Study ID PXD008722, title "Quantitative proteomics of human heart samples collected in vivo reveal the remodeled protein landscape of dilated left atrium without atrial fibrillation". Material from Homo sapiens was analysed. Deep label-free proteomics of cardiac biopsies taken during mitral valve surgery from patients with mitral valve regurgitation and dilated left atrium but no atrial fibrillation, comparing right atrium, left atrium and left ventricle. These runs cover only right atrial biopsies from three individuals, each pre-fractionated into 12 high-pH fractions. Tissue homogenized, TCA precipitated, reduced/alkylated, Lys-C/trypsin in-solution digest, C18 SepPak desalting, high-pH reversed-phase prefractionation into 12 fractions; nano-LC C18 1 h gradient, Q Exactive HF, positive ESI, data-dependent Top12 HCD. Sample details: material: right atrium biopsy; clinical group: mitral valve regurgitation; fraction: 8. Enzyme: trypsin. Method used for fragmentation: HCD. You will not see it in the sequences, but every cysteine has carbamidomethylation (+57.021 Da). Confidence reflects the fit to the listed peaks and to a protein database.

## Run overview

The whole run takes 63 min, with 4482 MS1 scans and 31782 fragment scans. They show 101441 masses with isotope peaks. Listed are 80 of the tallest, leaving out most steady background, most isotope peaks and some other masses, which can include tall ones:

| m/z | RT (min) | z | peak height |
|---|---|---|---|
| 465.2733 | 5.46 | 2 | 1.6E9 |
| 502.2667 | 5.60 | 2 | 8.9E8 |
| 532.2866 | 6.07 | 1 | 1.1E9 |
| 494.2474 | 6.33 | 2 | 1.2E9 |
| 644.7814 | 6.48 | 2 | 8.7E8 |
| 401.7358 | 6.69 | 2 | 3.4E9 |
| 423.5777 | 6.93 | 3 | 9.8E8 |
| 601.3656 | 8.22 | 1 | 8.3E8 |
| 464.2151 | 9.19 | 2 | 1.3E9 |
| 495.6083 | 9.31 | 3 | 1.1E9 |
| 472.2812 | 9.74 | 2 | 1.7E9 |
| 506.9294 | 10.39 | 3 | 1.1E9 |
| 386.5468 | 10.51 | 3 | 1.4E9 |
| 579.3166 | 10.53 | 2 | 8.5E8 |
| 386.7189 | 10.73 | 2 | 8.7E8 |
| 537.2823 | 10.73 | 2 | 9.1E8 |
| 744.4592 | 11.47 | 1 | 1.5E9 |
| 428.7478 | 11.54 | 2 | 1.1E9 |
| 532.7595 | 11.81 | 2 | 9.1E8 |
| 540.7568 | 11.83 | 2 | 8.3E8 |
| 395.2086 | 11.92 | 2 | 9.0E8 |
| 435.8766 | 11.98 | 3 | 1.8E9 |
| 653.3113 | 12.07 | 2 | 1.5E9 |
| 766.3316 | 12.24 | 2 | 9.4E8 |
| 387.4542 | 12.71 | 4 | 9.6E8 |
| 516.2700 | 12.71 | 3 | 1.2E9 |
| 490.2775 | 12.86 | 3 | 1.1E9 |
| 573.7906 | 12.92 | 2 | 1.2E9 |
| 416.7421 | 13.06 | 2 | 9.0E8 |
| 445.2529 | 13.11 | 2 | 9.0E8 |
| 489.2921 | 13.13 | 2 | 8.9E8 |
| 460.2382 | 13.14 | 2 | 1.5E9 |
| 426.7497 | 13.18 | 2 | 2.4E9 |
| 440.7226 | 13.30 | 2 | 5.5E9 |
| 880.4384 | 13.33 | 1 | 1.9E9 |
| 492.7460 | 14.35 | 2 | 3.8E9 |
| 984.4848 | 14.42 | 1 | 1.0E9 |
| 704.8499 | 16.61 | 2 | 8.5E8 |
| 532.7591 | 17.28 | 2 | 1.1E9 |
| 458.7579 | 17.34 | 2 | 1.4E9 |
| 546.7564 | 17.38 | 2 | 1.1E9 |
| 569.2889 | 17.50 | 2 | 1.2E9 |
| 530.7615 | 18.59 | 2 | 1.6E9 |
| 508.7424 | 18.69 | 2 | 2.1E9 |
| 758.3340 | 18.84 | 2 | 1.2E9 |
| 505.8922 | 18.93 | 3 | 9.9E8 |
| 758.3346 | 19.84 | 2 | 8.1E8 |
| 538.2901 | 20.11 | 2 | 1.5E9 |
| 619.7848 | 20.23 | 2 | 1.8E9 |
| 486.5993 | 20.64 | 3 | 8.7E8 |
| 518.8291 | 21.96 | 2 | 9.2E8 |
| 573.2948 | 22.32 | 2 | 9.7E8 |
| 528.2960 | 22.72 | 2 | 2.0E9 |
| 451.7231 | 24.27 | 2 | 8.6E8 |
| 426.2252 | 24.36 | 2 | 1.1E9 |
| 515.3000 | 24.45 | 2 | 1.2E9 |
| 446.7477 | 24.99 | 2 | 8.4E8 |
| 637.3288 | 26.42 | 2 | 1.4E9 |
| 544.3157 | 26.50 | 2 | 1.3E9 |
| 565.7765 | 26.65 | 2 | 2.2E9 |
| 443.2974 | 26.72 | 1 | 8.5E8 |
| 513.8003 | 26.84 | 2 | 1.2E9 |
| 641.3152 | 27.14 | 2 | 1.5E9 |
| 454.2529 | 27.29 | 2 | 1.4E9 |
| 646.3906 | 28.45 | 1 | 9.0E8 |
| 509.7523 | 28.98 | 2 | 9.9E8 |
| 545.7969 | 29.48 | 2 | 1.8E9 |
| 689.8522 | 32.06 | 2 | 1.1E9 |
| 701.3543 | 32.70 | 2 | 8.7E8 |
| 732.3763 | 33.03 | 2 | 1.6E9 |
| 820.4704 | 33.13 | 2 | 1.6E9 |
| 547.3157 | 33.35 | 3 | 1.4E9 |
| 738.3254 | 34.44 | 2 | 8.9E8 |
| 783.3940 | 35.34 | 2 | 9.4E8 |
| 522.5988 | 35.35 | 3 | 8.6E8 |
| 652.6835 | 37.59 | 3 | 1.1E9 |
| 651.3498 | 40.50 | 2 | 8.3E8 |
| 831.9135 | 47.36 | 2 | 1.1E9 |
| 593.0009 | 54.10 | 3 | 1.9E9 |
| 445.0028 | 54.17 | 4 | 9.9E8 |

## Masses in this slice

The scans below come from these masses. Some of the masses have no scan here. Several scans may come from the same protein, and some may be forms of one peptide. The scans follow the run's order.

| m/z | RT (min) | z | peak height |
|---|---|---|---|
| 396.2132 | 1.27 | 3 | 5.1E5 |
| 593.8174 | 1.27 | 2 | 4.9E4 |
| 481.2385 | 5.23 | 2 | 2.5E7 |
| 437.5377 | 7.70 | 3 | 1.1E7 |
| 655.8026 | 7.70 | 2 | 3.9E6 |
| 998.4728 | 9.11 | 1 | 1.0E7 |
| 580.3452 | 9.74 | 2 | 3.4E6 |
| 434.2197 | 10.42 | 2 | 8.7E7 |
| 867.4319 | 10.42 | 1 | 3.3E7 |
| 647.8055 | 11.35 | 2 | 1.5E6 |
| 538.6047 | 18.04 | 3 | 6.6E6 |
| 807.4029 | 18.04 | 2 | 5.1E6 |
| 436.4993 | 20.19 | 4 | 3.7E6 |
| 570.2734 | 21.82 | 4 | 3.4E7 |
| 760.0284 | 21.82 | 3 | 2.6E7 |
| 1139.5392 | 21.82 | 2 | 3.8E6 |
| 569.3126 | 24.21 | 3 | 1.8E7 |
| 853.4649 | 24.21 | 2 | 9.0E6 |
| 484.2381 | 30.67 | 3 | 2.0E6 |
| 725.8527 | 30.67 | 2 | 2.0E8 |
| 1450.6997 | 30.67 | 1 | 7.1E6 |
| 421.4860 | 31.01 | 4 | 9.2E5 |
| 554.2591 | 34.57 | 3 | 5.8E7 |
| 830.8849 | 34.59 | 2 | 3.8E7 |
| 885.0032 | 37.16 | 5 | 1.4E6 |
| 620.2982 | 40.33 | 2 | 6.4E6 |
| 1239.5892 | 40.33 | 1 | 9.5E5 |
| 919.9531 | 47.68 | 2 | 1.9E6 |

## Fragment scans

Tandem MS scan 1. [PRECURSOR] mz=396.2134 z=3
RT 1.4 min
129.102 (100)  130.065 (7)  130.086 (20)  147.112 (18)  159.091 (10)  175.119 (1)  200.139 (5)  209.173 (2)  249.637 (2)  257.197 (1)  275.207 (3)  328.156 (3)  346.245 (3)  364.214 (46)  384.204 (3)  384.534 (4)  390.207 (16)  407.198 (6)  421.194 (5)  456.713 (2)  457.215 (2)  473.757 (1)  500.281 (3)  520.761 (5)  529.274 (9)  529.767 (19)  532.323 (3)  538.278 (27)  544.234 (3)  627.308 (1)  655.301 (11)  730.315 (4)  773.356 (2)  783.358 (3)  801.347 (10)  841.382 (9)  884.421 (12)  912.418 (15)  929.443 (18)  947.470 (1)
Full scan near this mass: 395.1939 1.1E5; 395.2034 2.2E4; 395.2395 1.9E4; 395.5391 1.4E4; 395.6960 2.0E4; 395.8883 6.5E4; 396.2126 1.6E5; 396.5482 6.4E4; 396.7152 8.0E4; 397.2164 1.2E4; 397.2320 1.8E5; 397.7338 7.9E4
Sequence: KM(+15.99)DQPPQAKK
Reliability: 0.90
Close rivals: none found
Assignments: 129.102 y1-H2O; 130.086 y1-NH3; 147.112 y1; 257.197 y2-H2O; 275.207 y2; 346.245 y3; 390.207 parent-H2O^3; 421.194 b7^2; 456.713 b8^2; 457.215 b8^2 13C; 520.761 b9^2; 529.767 y9^2; 841.382 b7; 884.421 a8; 912.418 b8

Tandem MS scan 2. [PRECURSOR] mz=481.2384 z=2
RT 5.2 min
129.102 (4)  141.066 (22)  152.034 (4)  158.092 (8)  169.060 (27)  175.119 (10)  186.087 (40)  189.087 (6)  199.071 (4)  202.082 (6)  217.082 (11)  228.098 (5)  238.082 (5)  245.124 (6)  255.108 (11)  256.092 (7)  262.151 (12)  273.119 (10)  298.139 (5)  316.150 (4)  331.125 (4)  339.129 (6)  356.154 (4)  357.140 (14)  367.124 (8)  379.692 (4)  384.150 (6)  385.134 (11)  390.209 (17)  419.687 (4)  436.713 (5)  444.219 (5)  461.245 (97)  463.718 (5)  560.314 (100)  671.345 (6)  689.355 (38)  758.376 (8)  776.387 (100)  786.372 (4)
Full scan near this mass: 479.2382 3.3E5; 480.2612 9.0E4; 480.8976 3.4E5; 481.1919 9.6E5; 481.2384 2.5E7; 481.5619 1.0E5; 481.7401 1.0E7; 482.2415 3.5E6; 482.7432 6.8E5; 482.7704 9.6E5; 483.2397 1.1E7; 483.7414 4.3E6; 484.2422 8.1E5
Sequence: ANSGDTQIR
Reliability: 0.60
Close rivals: none found
Assignments: 158.092 a2; 169.060 b2-NH3; 175.119 y1; 186.087 b2; 189.087 int(DT-CO); 199.071 int(DT-H2O); 202.082 int(NS); 217.082 int(DT); 245.124 a3; 255.108 b3-H2O; 256.092 b3-NH3; 273.119 b3; 379.692 y7-H2O^2; 436.713 y8-H2O^2; 671.345 y6-H2O; 689.355 y6; 758.376 y7-H2O; 776.387 y7

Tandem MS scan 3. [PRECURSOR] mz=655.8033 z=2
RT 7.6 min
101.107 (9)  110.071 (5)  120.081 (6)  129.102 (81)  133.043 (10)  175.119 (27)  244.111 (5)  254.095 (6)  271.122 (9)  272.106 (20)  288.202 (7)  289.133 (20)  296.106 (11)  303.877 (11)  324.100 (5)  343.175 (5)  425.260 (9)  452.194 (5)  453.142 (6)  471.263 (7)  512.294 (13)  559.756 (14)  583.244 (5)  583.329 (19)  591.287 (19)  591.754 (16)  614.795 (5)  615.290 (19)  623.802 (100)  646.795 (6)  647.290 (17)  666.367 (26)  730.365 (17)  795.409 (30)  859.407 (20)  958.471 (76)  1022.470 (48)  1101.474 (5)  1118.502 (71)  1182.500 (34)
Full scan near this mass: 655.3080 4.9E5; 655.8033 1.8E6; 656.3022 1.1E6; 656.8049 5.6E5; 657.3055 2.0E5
Sequence: KCYEM(+15.99)ASHLR
Reliability: 0.99
Close rivals: none found
Assignments: 101.107 a1; 110.071 immonium H; 133.043 immonium C(cam); 175.119 y1; 271.122 b2-H2O; 272.106 b2-NH3; 288.202 y2; 289.133 b2; 425.260 y3; 452.194 b3; 453.142 int(CYE); 512.294 y4; 559.756 y9-CH4SO^2; 583.244 y9-NH3^2; 583.329 y5; 591.754 y9^2; 623.802 parent-CH4SO^2; 646.795 parent-H2O^2; 647.290 parent-NH3^2; 666.367 y6-CH4SO; 730.365 y6; 795.409 y7-CH4SO; 859.407 y7; 958.471 y8-CH4SO; 1022.470 y8; 1118.502 y9-CH4SO; 1182.500 y9

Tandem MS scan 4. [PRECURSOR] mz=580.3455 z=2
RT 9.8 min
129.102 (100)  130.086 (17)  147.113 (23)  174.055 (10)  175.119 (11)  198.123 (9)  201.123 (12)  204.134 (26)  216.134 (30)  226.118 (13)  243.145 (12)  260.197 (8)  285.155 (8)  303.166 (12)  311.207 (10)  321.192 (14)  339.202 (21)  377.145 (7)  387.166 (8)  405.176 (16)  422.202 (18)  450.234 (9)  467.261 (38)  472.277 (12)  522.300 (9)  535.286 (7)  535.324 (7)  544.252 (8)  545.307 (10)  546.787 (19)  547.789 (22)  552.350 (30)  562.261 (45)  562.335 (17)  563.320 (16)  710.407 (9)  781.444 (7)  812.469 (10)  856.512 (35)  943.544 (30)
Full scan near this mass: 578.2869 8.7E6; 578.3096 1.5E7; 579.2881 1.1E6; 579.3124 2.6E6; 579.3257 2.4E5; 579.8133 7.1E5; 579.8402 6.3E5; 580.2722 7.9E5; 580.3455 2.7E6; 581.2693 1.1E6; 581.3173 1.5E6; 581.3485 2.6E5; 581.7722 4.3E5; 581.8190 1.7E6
Sequence: SKSPKEELLK with an M+1 precursor
Reliability: 0.55
Close rivals: none found
Assignments: 129.102 y1-H2O; 130.086 y1-NH3; 147.113 y1; 198.123 b2-H2O; 216.134 b2; 260.197 y2; 285.155 b3-H2O; 303.166 b3; 472.277 y8^2; 710.407 int(PKEELL); 856.512 y7; 943.544 y8

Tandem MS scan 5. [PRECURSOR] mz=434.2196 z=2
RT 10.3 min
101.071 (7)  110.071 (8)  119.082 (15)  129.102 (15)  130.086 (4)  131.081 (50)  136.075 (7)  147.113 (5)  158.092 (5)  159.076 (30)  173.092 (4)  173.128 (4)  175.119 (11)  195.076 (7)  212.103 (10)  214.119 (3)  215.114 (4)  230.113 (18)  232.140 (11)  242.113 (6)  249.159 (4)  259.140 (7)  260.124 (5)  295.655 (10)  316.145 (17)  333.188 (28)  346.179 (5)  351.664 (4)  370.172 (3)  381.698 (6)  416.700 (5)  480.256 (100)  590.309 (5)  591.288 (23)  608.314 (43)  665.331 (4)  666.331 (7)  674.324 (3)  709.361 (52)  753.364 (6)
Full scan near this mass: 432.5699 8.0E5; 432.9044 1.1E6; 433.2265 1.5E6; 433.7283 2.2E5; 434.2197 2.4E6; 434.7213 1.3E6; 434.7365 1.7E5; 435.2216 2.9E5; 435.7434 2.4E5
Sequence: SATQFTGR
Reliability: 0.99
Close rivals: none found
Assignments: 101.071 immonium Q; 131.081 a2; 158.092 y1-NH3; 159.076 b2; 173.092 int(AT); 175.119 y1; 212.103 int(TQ-H2O); 215.114 y2-NH3; 230.113 int(TQ); 232.140 y2; 242.113 b3-H2O; 260.124 b3; 295.655 y5-H2O^2; 333.188 y3; 346.179 y6-H2O^2; 370.172 b4-H2O; 381.698 y7-H2O^2; 480.256 y4; 590.309 y5-H2O; 591.288 y5-NH3; 608.314 y5; 709.361 y6

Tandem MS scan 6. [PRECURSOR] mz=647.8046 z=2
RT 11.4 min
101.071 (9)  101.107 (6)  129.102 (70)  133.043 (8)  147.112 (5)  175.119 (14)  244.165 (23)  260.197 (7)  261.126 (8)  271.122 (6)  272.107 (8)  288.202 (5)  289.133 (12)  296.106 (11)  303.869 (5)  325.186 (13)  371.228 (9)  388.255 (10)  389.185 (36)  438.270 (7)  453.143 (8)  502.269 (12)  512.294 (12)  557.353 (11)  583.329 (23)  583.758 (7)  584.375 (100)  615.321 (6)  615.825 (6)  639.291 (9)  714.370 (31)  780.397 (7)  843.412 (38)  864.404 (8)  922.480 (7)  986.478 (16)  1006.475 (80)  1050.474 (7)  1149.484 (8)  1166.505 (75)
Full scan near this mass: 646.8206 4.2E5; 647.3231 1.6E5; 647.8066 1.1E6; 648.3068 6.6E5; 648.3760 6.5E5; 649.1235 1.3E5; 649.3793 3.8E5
Against scan 3, the neutral mass is about 16.00 Da lighter. The peaks in common include that scan's b2, y1, y2, y4 and y5. Shifted by that mass, divided by the ion's charge: scan 3's y6 to 714.370, y7 to 843.412, y8 to 1006.475, y9 to 1166.505, y9^2 to 583.758.
Sequence: KCYEMASHLR
Reliability: 0.99
Close rivals: none found
Assignments: 101.107 a1; 133.043 immonium C(cam); 175.119 y1; 271.122 b2-H2O; 272.107 b2-NH3; 288.202 y2; 289.133 b2; 453.143 int(CYE); 512.294 y4; 583.329 y5; 583.758 y9^2; 639.291 parent-NH3^2; 714.370 y6; 843.412 y7; 1006.475 y8; 1149.484 y9-NH3; 1166.505 y9

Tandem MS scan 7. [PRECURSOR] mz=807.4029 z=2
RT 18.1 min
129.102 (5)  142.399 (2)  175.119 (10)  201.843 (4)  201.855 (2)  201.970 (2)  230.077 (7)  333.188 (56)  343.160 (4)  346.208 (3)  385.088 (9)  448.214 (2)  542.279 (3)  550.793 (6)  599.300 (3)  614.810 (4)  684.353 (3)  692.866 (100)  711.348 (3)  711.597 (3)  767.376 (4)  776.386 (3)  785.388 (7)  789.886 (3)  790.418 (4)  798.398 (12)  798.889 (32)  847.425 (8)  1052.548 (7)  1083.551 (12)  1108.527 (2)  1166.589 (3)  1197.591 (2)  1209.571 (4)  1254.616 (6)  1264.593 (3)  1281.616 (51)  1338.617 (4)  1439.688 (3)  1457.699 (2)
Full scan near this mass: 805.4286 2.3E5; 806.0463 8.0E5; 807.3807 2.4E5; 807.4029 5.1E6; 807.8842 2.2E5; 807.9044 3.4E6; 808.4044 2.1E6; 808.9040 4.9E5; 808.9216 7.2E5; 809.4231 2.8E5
Sequence: NDLGNPRGTLQDGTR
Reliability: 0.99
Close rivals: none found
Assignments: 175.119 y1; 230.077 b2; 333.188 y3; 343.160 b3; 448.214 y4; 542.279 y10-NH3^2; 550.793 y10^2; 599.300 y11-NH3^2; 684.353 y13-NH3^2; 692.866 y13^2; 711.348 b14-H2O^2; 767.376 b7; 798.398 parent-H2O^2; 798.889 parent-NH3^2; 847.425 y8; 1083.551 y10-NH3; 1166.589 b11; 1197.591 y11-NH3; 1254.616 y12-NH3; 1264.593 b12-NH3; 1281.616 b12; 1439.688 b14

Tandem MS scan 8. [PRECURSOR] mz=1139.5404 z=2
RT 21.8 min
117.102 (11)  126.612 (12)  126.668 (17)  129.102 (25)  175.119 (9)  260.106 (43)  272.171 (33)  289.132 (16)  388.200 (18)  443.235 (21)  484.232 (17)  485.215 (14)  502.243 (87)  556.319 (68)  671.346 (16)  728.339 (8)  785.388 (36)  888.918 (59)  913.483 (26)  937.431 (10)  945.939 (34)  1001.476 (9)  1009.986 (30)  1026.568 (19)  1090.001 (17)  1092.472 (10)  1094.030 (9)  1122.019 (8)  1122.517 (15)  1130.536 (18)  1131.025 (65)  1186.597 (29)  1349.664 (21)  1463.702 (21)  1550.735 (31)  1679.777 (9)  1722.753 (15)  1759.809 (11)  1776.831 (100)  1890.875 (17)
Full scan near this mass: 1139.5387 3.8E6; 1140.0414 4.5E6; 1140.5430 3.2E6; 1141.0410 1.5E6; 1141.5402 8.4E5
Sequence: VCKNPESNYCLKNDLGNPR
Reliability: 0.99
Close rivals: none found
Assignments: 175.119 y1; 260.106 b2; 272.171 y2; 289.132 int(CK); 388.200 b3; 443.235 y4; 484.232 b4-H2O; 485.215 b4-NH3; 502.243 b4; 556.319 y5; 671.346 y6; 728.339 b6; 785.388 y7; 888.918 y15^2; 913.483 y8; 937.431 y16-NH3^2; 945.939 y16^2; 1001.476 y17-NH3^2; 1009.986 y17^2; 1026.568 y9; 1090.001 y18^2; 1092.472 b9; 1130.536 parent-H2O^2; 1131.025 parent-NH3^2; 1186.597 y10; 1349.664 y11; 1463.702 y12; 1550.735 y13; 1679.777 y14; 1722.753 b14; 1759.809 y15-NH3; 1776.831 y15; 1890.875 y16

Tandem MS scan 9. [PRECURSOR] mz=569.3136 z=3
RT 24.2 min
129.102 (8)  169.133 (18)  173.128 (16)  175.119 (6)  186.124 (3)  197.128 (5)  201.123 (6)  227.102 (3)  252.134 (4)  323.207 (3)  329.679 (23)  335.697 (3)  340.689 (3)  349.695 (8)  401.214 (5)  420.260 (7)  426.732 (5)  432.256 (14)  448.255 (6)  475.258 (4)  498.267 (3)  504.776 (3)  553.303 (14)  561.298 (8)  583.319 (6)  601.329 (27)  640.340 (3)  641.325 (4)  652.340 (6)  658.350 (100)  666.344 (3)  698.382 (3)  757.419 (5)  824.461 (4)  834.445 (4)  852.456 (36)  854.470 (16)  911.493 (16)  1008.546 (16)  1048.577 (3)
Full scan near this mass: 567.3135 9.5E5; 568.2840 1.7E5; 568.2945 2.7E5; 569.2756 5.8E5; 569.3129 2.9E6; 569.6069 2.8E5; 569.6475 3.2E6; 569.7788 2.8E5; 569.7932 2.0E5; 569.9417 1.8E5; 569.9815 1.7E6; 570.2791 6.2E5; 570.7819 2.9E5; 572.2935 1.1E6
Sequence: SLGKGSAPPGPVPEGSIR
Reliability: 0.99
Close rivals: none found
Assignments: 169.133 int(PV-CO); 173.128 a2; 175.119 y1; 186.124 int(GK); 197.128 int(PV); 201.123 b2; 227.102 int(PE); 252.134 int(PPG); 329.679 y6^2; 340.689 b8-H2O^2; 349.695 b8^2; 426.732 b10^2; 432.256 y4; 448.255 int(PPGPV); 475.258 b11^2; 504.776 y10^2; 553.303 y11^2; 561.298 y5; 583.319 b7-H2O; 601.329 b7; 640.340 y6-H2O; 641.325 y6-NH3; 652.340 y14-NH3^2; 658.350 y6; 666.344 b15^2; 698.382 b8; 757.419 y7; 824.461 a10; 834.445 b10-H2O; 852.456 b10; 854.470 y8; 911.493 y9; 1008.546 y10; 1048.577 b12

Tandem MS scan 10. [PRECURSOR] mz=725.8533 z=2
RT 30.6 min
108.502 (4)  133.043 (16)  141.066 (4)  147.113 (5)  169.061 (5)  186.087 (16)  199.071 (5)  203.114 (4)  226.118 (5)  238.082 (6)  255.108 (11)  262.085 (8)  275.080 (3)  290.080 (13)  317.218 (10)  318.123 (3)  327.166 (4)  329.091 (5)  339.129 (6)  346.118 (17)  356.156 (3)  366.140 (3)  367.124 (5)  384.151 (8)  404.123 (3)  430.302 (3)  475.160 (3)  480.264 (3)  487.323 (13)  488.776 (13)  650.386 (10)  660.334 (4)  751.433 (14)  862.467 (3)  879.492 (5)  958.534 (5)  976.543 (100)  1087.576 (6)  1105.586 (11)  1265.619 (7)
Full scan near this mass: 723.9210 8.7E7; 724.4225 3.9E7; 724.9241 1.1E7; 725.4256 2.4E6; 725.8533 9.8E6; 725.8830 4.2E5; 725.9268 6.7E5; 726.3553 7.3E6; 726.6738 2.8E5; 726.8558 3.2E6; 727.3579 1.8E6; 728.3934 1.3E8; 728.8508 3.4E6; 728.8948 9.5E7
Sequence: ANCEPQTYGIGLK
Reliability: 0.99
Close rivals: none found
Assignments: 133.043 immonium C(cam); 147.113 y1; 169.061 b2-NH3; 186.087 b2; 226.118 int(PQ); 262.085 int(CE-CO); 275.080 int(NC); 290.080 int(CE); 317.218 y3; 318.123 a3; 327.166 int(PQT); 329.091 b3-NH3; 346.118 b3; 404.123 int(NCE); 430.302 y4; 475.160 b4; 480.264 y9-NH3^2; 487.323 y5; 488.776 y9^2; 650.386 y6; 660.334 int(PQTYGI); 751.433 y7; 862.467 y8-NH3; 879.492 y8; 958.534 y9-H2O; 976.543 y9; 1087.576 y10-H2O; 1105.586 y10; 1265.619 y11

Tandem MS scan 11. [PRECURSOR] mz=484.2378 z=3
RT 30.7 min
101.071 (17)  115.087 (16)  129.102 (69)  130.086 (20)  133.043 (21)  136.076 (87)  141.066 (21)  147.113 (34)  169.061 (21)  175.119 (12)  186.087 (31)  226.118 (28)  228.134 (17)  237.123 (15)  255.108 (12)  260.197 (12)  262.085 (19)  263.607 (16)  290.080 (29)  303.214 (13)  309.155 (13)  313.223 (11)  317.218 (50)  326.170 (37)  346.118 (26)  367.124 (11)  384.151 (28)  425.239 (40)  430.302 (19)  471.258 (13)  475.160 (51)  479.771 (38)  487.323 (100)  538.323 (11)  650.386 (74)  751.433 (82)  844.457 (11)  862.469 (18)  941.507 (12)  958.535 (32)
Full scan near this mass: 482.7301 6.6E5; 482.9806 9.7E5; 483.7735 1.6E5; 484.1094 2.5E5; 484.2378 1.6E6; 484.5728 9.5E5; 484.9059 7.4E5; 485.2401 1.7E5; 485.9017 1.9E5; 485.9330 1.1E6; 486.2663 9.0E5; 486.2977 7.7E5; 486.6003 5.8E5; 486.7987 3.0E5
The same neutral mass as scan 10, at another charge and at about the same time. The peaks in common include scan 10's b3, b4, y1, y3, y4, y5, y6 and y7.
Sequence: ANCEPQTYGIGLK
Reliability: 0.99
Close rivals: none found
Assignments: 101.071 immonium Q; 129.102 y1-H2O; 130.086 y1-NH3; 133.043 immonium C(cam); 136.076 immonium Y; 147.113 y1; 169.061 b2-NH3; 186.087 b2; 226.118 int(PQ); 228.134 int(GIG); 260.197 y2; 262.085 int(CE-CO); 290.080 int(CE); 317.218 y3; 346.118 b3; 430.302 y4; 475.160 b4; 479.771 y9-H2O^2; 487.323 y5; 650.386 y6; 751.433 y7; 862.469 y8-NH3; 958.535 y9-H2O

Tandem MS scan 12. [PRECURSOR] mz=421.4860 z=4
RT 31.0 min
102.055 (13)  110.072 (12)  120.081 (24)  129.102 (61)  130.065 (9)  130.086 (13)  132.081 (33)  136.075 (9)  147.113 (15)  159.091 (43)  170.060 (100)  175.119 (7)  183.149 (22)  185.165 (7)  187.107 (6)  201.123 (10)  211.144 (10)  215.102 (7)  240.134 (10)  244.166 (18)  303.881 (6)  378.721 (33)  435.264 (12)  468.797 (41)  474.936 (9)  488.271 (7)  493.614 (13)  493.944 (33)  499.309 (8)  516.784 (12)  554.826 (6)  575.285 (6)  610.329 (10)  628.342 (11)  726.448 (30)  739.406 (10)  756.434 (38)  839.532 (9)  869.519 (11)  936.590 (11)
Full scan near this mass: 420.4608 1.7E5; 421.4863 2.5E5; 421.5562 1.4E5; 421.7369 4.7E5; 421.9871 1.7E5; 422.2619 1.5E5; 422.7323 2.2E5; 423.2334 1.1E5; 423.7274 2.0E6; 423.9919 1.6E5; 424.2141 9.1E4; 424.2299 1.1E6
Sequence: WQELEKLPLRENK
Reliability: 0.90
Close rivals: none found
Assignments: 102.055 immonium E; 129.102 y1-H2O; 130.086 y1-NH3; 147.113 y1; 159.091 immonium W; 378.721 y6^2; 435.264 y7^2; 499.309 y8^2; 554.826 y9-H2O^2; 610.329 int(PLREN); 739.406 y6-NH3; 756.434 y6; 869.519 y7

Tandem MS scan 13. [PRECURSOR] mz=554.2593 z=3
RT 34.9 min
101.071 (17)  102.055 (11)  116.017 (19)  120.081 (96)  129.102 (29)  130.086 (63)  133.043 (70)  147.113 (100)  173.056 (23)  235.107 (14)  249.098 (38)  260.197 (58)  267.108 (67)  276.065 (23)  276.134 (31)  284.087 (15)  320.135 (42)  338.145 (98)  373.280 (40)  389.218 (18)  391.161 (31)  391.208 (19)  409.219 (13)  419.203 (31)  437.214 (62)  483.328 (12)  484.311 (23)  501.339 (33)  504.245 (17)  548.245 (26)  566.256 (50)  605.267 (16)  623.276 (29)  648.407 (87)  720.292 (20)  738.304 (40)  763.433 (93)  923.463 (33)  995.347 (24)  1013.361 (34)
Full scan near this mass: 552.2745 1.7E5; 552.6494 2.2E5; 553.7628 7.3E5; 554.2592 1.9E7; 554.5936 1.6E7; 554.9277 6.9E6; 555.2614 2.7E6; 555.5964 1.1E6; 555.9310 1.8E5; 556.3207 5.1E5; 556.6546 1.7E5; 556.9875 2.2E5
Sequence: EHAVEGDCDFQLLK
Reliability: 0.99
Close rivals: none found
Assignments: 101.071 immonium Q; 102.055 a1; 120.081 immonium F; 129.102 y1-H2O; 130.086 y1-NH3; 133.043 immonium C(cam); 147.113 y1; 173.056 int(GD); 249.098 b2-H2O; 260.197 y2; 267.108 b2; 276.065 int(DC); 276.134 int(FQ); 320.135 b3-H2O; 338.145 b3; 373.280 y3; 389.218 int(FQL); 391.161 int(DFQ); 409.219 a4; 419.203 b4-H2O; 437.214 b4; 483.328 y4-H2O; 484.311 y4-NH3; 501.339 y4; 504.245 int(DFQL); 566.256 b5; 605.267 b6-H2O; 623.276 b6; 648.407 y5; 720.292 b7-H2O; 738.304 b7; 763.433 y6; 923.463 y7; 995.347 b9-H2O; 1013.361 b9

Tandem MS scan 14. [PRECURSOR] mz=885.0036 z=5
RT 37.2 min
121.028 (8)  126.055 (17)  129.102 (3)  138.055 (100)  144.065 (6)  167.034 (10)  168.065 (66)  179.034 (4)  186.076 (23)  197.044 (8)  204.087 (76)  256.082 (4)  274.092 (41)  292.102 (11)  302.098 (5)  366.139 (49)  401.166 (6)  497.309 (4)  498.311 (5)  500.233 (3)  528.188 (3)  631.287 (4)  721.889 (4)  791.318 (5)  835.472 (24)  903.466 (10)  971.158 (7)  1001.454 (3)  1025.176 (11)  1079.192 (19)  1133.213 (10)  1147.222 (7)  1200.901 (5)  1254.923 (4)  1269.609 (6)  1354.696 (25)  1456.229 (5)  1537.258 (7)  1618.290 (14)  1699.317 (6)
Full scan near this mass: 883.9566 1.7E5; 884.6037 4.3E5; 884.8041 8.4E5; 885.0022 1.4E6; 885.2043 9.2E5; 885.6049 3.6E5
Sequence: unassigned

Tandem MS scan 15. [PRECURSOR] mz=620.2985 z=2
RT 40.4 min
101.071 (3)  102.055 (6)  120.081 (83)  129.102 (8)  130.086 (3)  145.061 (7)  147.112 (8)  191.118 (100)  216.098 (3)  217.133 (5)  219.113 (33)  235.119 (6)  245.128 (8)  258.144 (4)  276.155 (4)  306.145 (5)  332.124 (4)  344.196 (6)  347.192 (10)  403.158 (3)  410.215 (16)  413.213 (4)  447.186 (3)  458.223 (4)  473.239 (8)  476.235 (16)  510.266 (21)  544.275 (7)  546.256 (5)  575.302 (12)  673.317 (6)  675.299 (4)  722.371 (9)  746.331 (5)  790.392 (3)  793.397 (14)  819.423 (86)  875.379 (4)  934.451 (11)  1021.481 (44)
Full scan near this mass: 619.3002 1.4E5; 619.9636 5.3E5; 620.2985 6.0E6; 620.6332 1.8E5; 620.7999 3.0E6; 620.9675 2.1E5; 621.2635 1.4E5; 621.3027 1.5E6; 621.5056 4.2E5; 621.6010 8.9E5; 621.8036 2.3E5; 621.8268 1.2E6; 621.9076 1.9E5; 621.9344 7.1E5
Sequence: AFSDPFVEAEK
Reliability: 0.99
Close rivals: none found
Assignments: 102.055 immonium E; 120.081 immonium F; 129.102 y1-H2O; 130.086 y1-NH3; 147.112 y1; 191.118 a2; 217.133 int(PF-CO); 219.113 b2; 245.128 int(PF); 258.144 y2-H2O; 276.155 y2; 306.145 b3; 344.196 int(PFV); 347.192 y3; 403.158 b4-H2O; 410.215 y7^2; 447.186 int(FSDP); 458.223 y4-H2O; 473.239 int(PFVE); 476.235 y4; 544.275 int(PFVEA); 575.302 y5; 673.317 int(PFVEAE); 722.371 y6; 819.423 y7; 934.451 y8; 1021.481 y9

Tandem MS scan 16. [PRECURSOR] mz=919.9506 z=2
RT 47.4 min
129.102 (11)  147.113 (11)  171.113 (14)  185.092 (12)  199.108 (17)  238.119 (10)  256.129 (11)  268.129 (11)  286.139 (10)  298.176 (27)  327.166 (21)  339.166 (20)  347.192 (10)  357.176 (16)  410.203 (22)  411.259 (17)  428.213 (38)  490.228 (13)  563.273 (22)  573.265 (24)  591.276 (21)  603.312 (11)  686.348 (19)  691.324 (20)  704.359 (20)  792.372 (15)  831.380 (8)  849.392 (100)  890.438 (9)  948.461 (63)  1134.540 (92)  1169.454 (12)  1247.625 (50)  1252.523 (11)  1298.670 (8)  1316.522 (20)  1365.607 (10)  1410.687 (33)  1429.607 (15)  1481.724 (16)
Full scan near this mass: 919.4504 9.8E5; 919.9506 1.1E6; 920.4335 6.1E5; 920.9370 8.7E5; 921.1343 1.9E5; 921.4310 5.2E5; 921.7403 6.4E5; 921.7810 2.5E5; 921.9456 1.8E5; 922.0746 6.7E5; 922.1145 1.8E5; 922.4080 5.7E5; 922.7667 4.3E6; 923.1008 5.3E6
Sequence: no peptide assigned
Several fragments fit a peptide of similar m/z: SPLIIFSDCDM(+15.99)NNAVK, 2+, precursor 920.43. Ions: 147.113 y1; 185.092 b2; 298.176 b3; 411.259 b4; 1169.454 y10; 1316.522 y11; 1429.607 y12

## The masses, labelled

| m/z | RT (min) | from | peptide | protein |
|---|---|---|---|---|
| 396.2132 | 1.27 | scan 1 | KM(+15.99)DQPPQAKK | HSPA4 |
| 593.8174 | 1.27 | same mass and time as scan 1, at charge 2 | KM(+15.99)DQPPQAKK | HSPA4 |
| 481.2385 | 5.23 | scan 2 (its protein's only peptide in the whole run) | ANSGDTQIR (uncertain) | SUSD1, if the peptide is right (rests on one peptide) |
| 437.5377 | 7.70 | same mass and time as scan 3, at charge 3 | KCYEM(+15.99)ASHLR | PFN1 |
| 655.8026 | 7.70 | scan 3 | KCYEM(+15.99)ASHLR | PFN1 |
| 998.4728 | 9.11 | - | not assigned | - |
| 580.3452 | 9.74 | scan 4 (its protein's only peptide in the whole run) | SKSPKEELLK with an M+1 precursor (uncertain) | MTHFR, if the peptide is right (rests on one peptide) |
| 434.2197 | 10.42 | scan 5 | SATQFTGR | NAXE |
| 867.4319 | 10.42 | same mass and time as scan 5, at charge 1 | SATQFTGR | NAXE |
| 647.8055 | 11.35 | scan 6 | KCYEMASHLR | PFN1 |
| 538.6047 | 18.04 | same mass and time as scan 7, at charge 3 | NDLGNPRGTLQDGTR | ADH1B (or a close relative) |
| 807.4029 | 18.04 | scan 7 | NDLGNPRGTLQDGTR | ADH1B (or a close relative) |
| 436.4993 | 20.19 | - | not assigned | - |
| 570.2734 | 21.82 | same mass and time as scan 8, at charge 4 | VCKNPESNYCLKNDLGNPR | ADH1B |
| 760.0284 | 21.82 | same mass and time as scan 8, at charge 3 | VCKNPESNYCLKNDLGNPR | ADH1B |
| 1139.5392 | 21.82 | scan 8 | VCKNPESNYCLKNDLGNPR | ADH1B |
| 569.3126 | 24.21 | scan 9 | SLGKGSAPPGPVPEGSIR | GSTO1 |
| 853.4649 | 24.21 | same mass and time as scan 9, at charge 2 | SLGKGSAPPGPVPEGSIR | GSTO1 |
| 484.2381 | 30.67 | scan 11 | ANCEPQTYGIGLK | ETFDH |
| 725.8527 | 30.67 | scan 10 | ANCEPQTYGIGLK | ETFDH |
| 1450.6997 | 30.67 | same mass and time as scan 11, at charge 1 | ANCEPQTYGIGLK | ETFDH |
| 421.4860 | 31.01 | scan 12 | WQELEKLPLRENK | TRIOBP |
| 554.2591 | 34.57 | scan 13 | EHAVEGDCDFQLLK | AHSG |
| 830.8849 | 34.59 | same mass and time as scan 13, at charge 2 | EHAVEGDCDFQLLK | AHSG |
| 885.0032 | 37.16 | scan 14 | not assigned | - |
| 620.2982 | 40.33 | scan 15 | AFSDPFVEAEK | HSPA4 |
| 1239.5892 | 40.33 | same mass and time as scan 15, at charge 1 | AFSDPFVEAEK | HSPA4 |
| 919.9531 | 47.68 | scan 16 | not assigned | - |

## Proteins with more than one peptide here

- Scans 1 and 15: 2 peptides of Heat shock 70 kDa protein 4 (HSPA4, P34932). These scans cover residues 74-84 and 560-569 of its 840 residues.
- Scans 7 and 8: 2 peptides of All-trans-retinol dehydrogenase [NAD(+)] ADH1B (ADH1B, P00325). These scans cover residues 103-129 of its 375 residues. 1 of the peptides could also come from a close relative.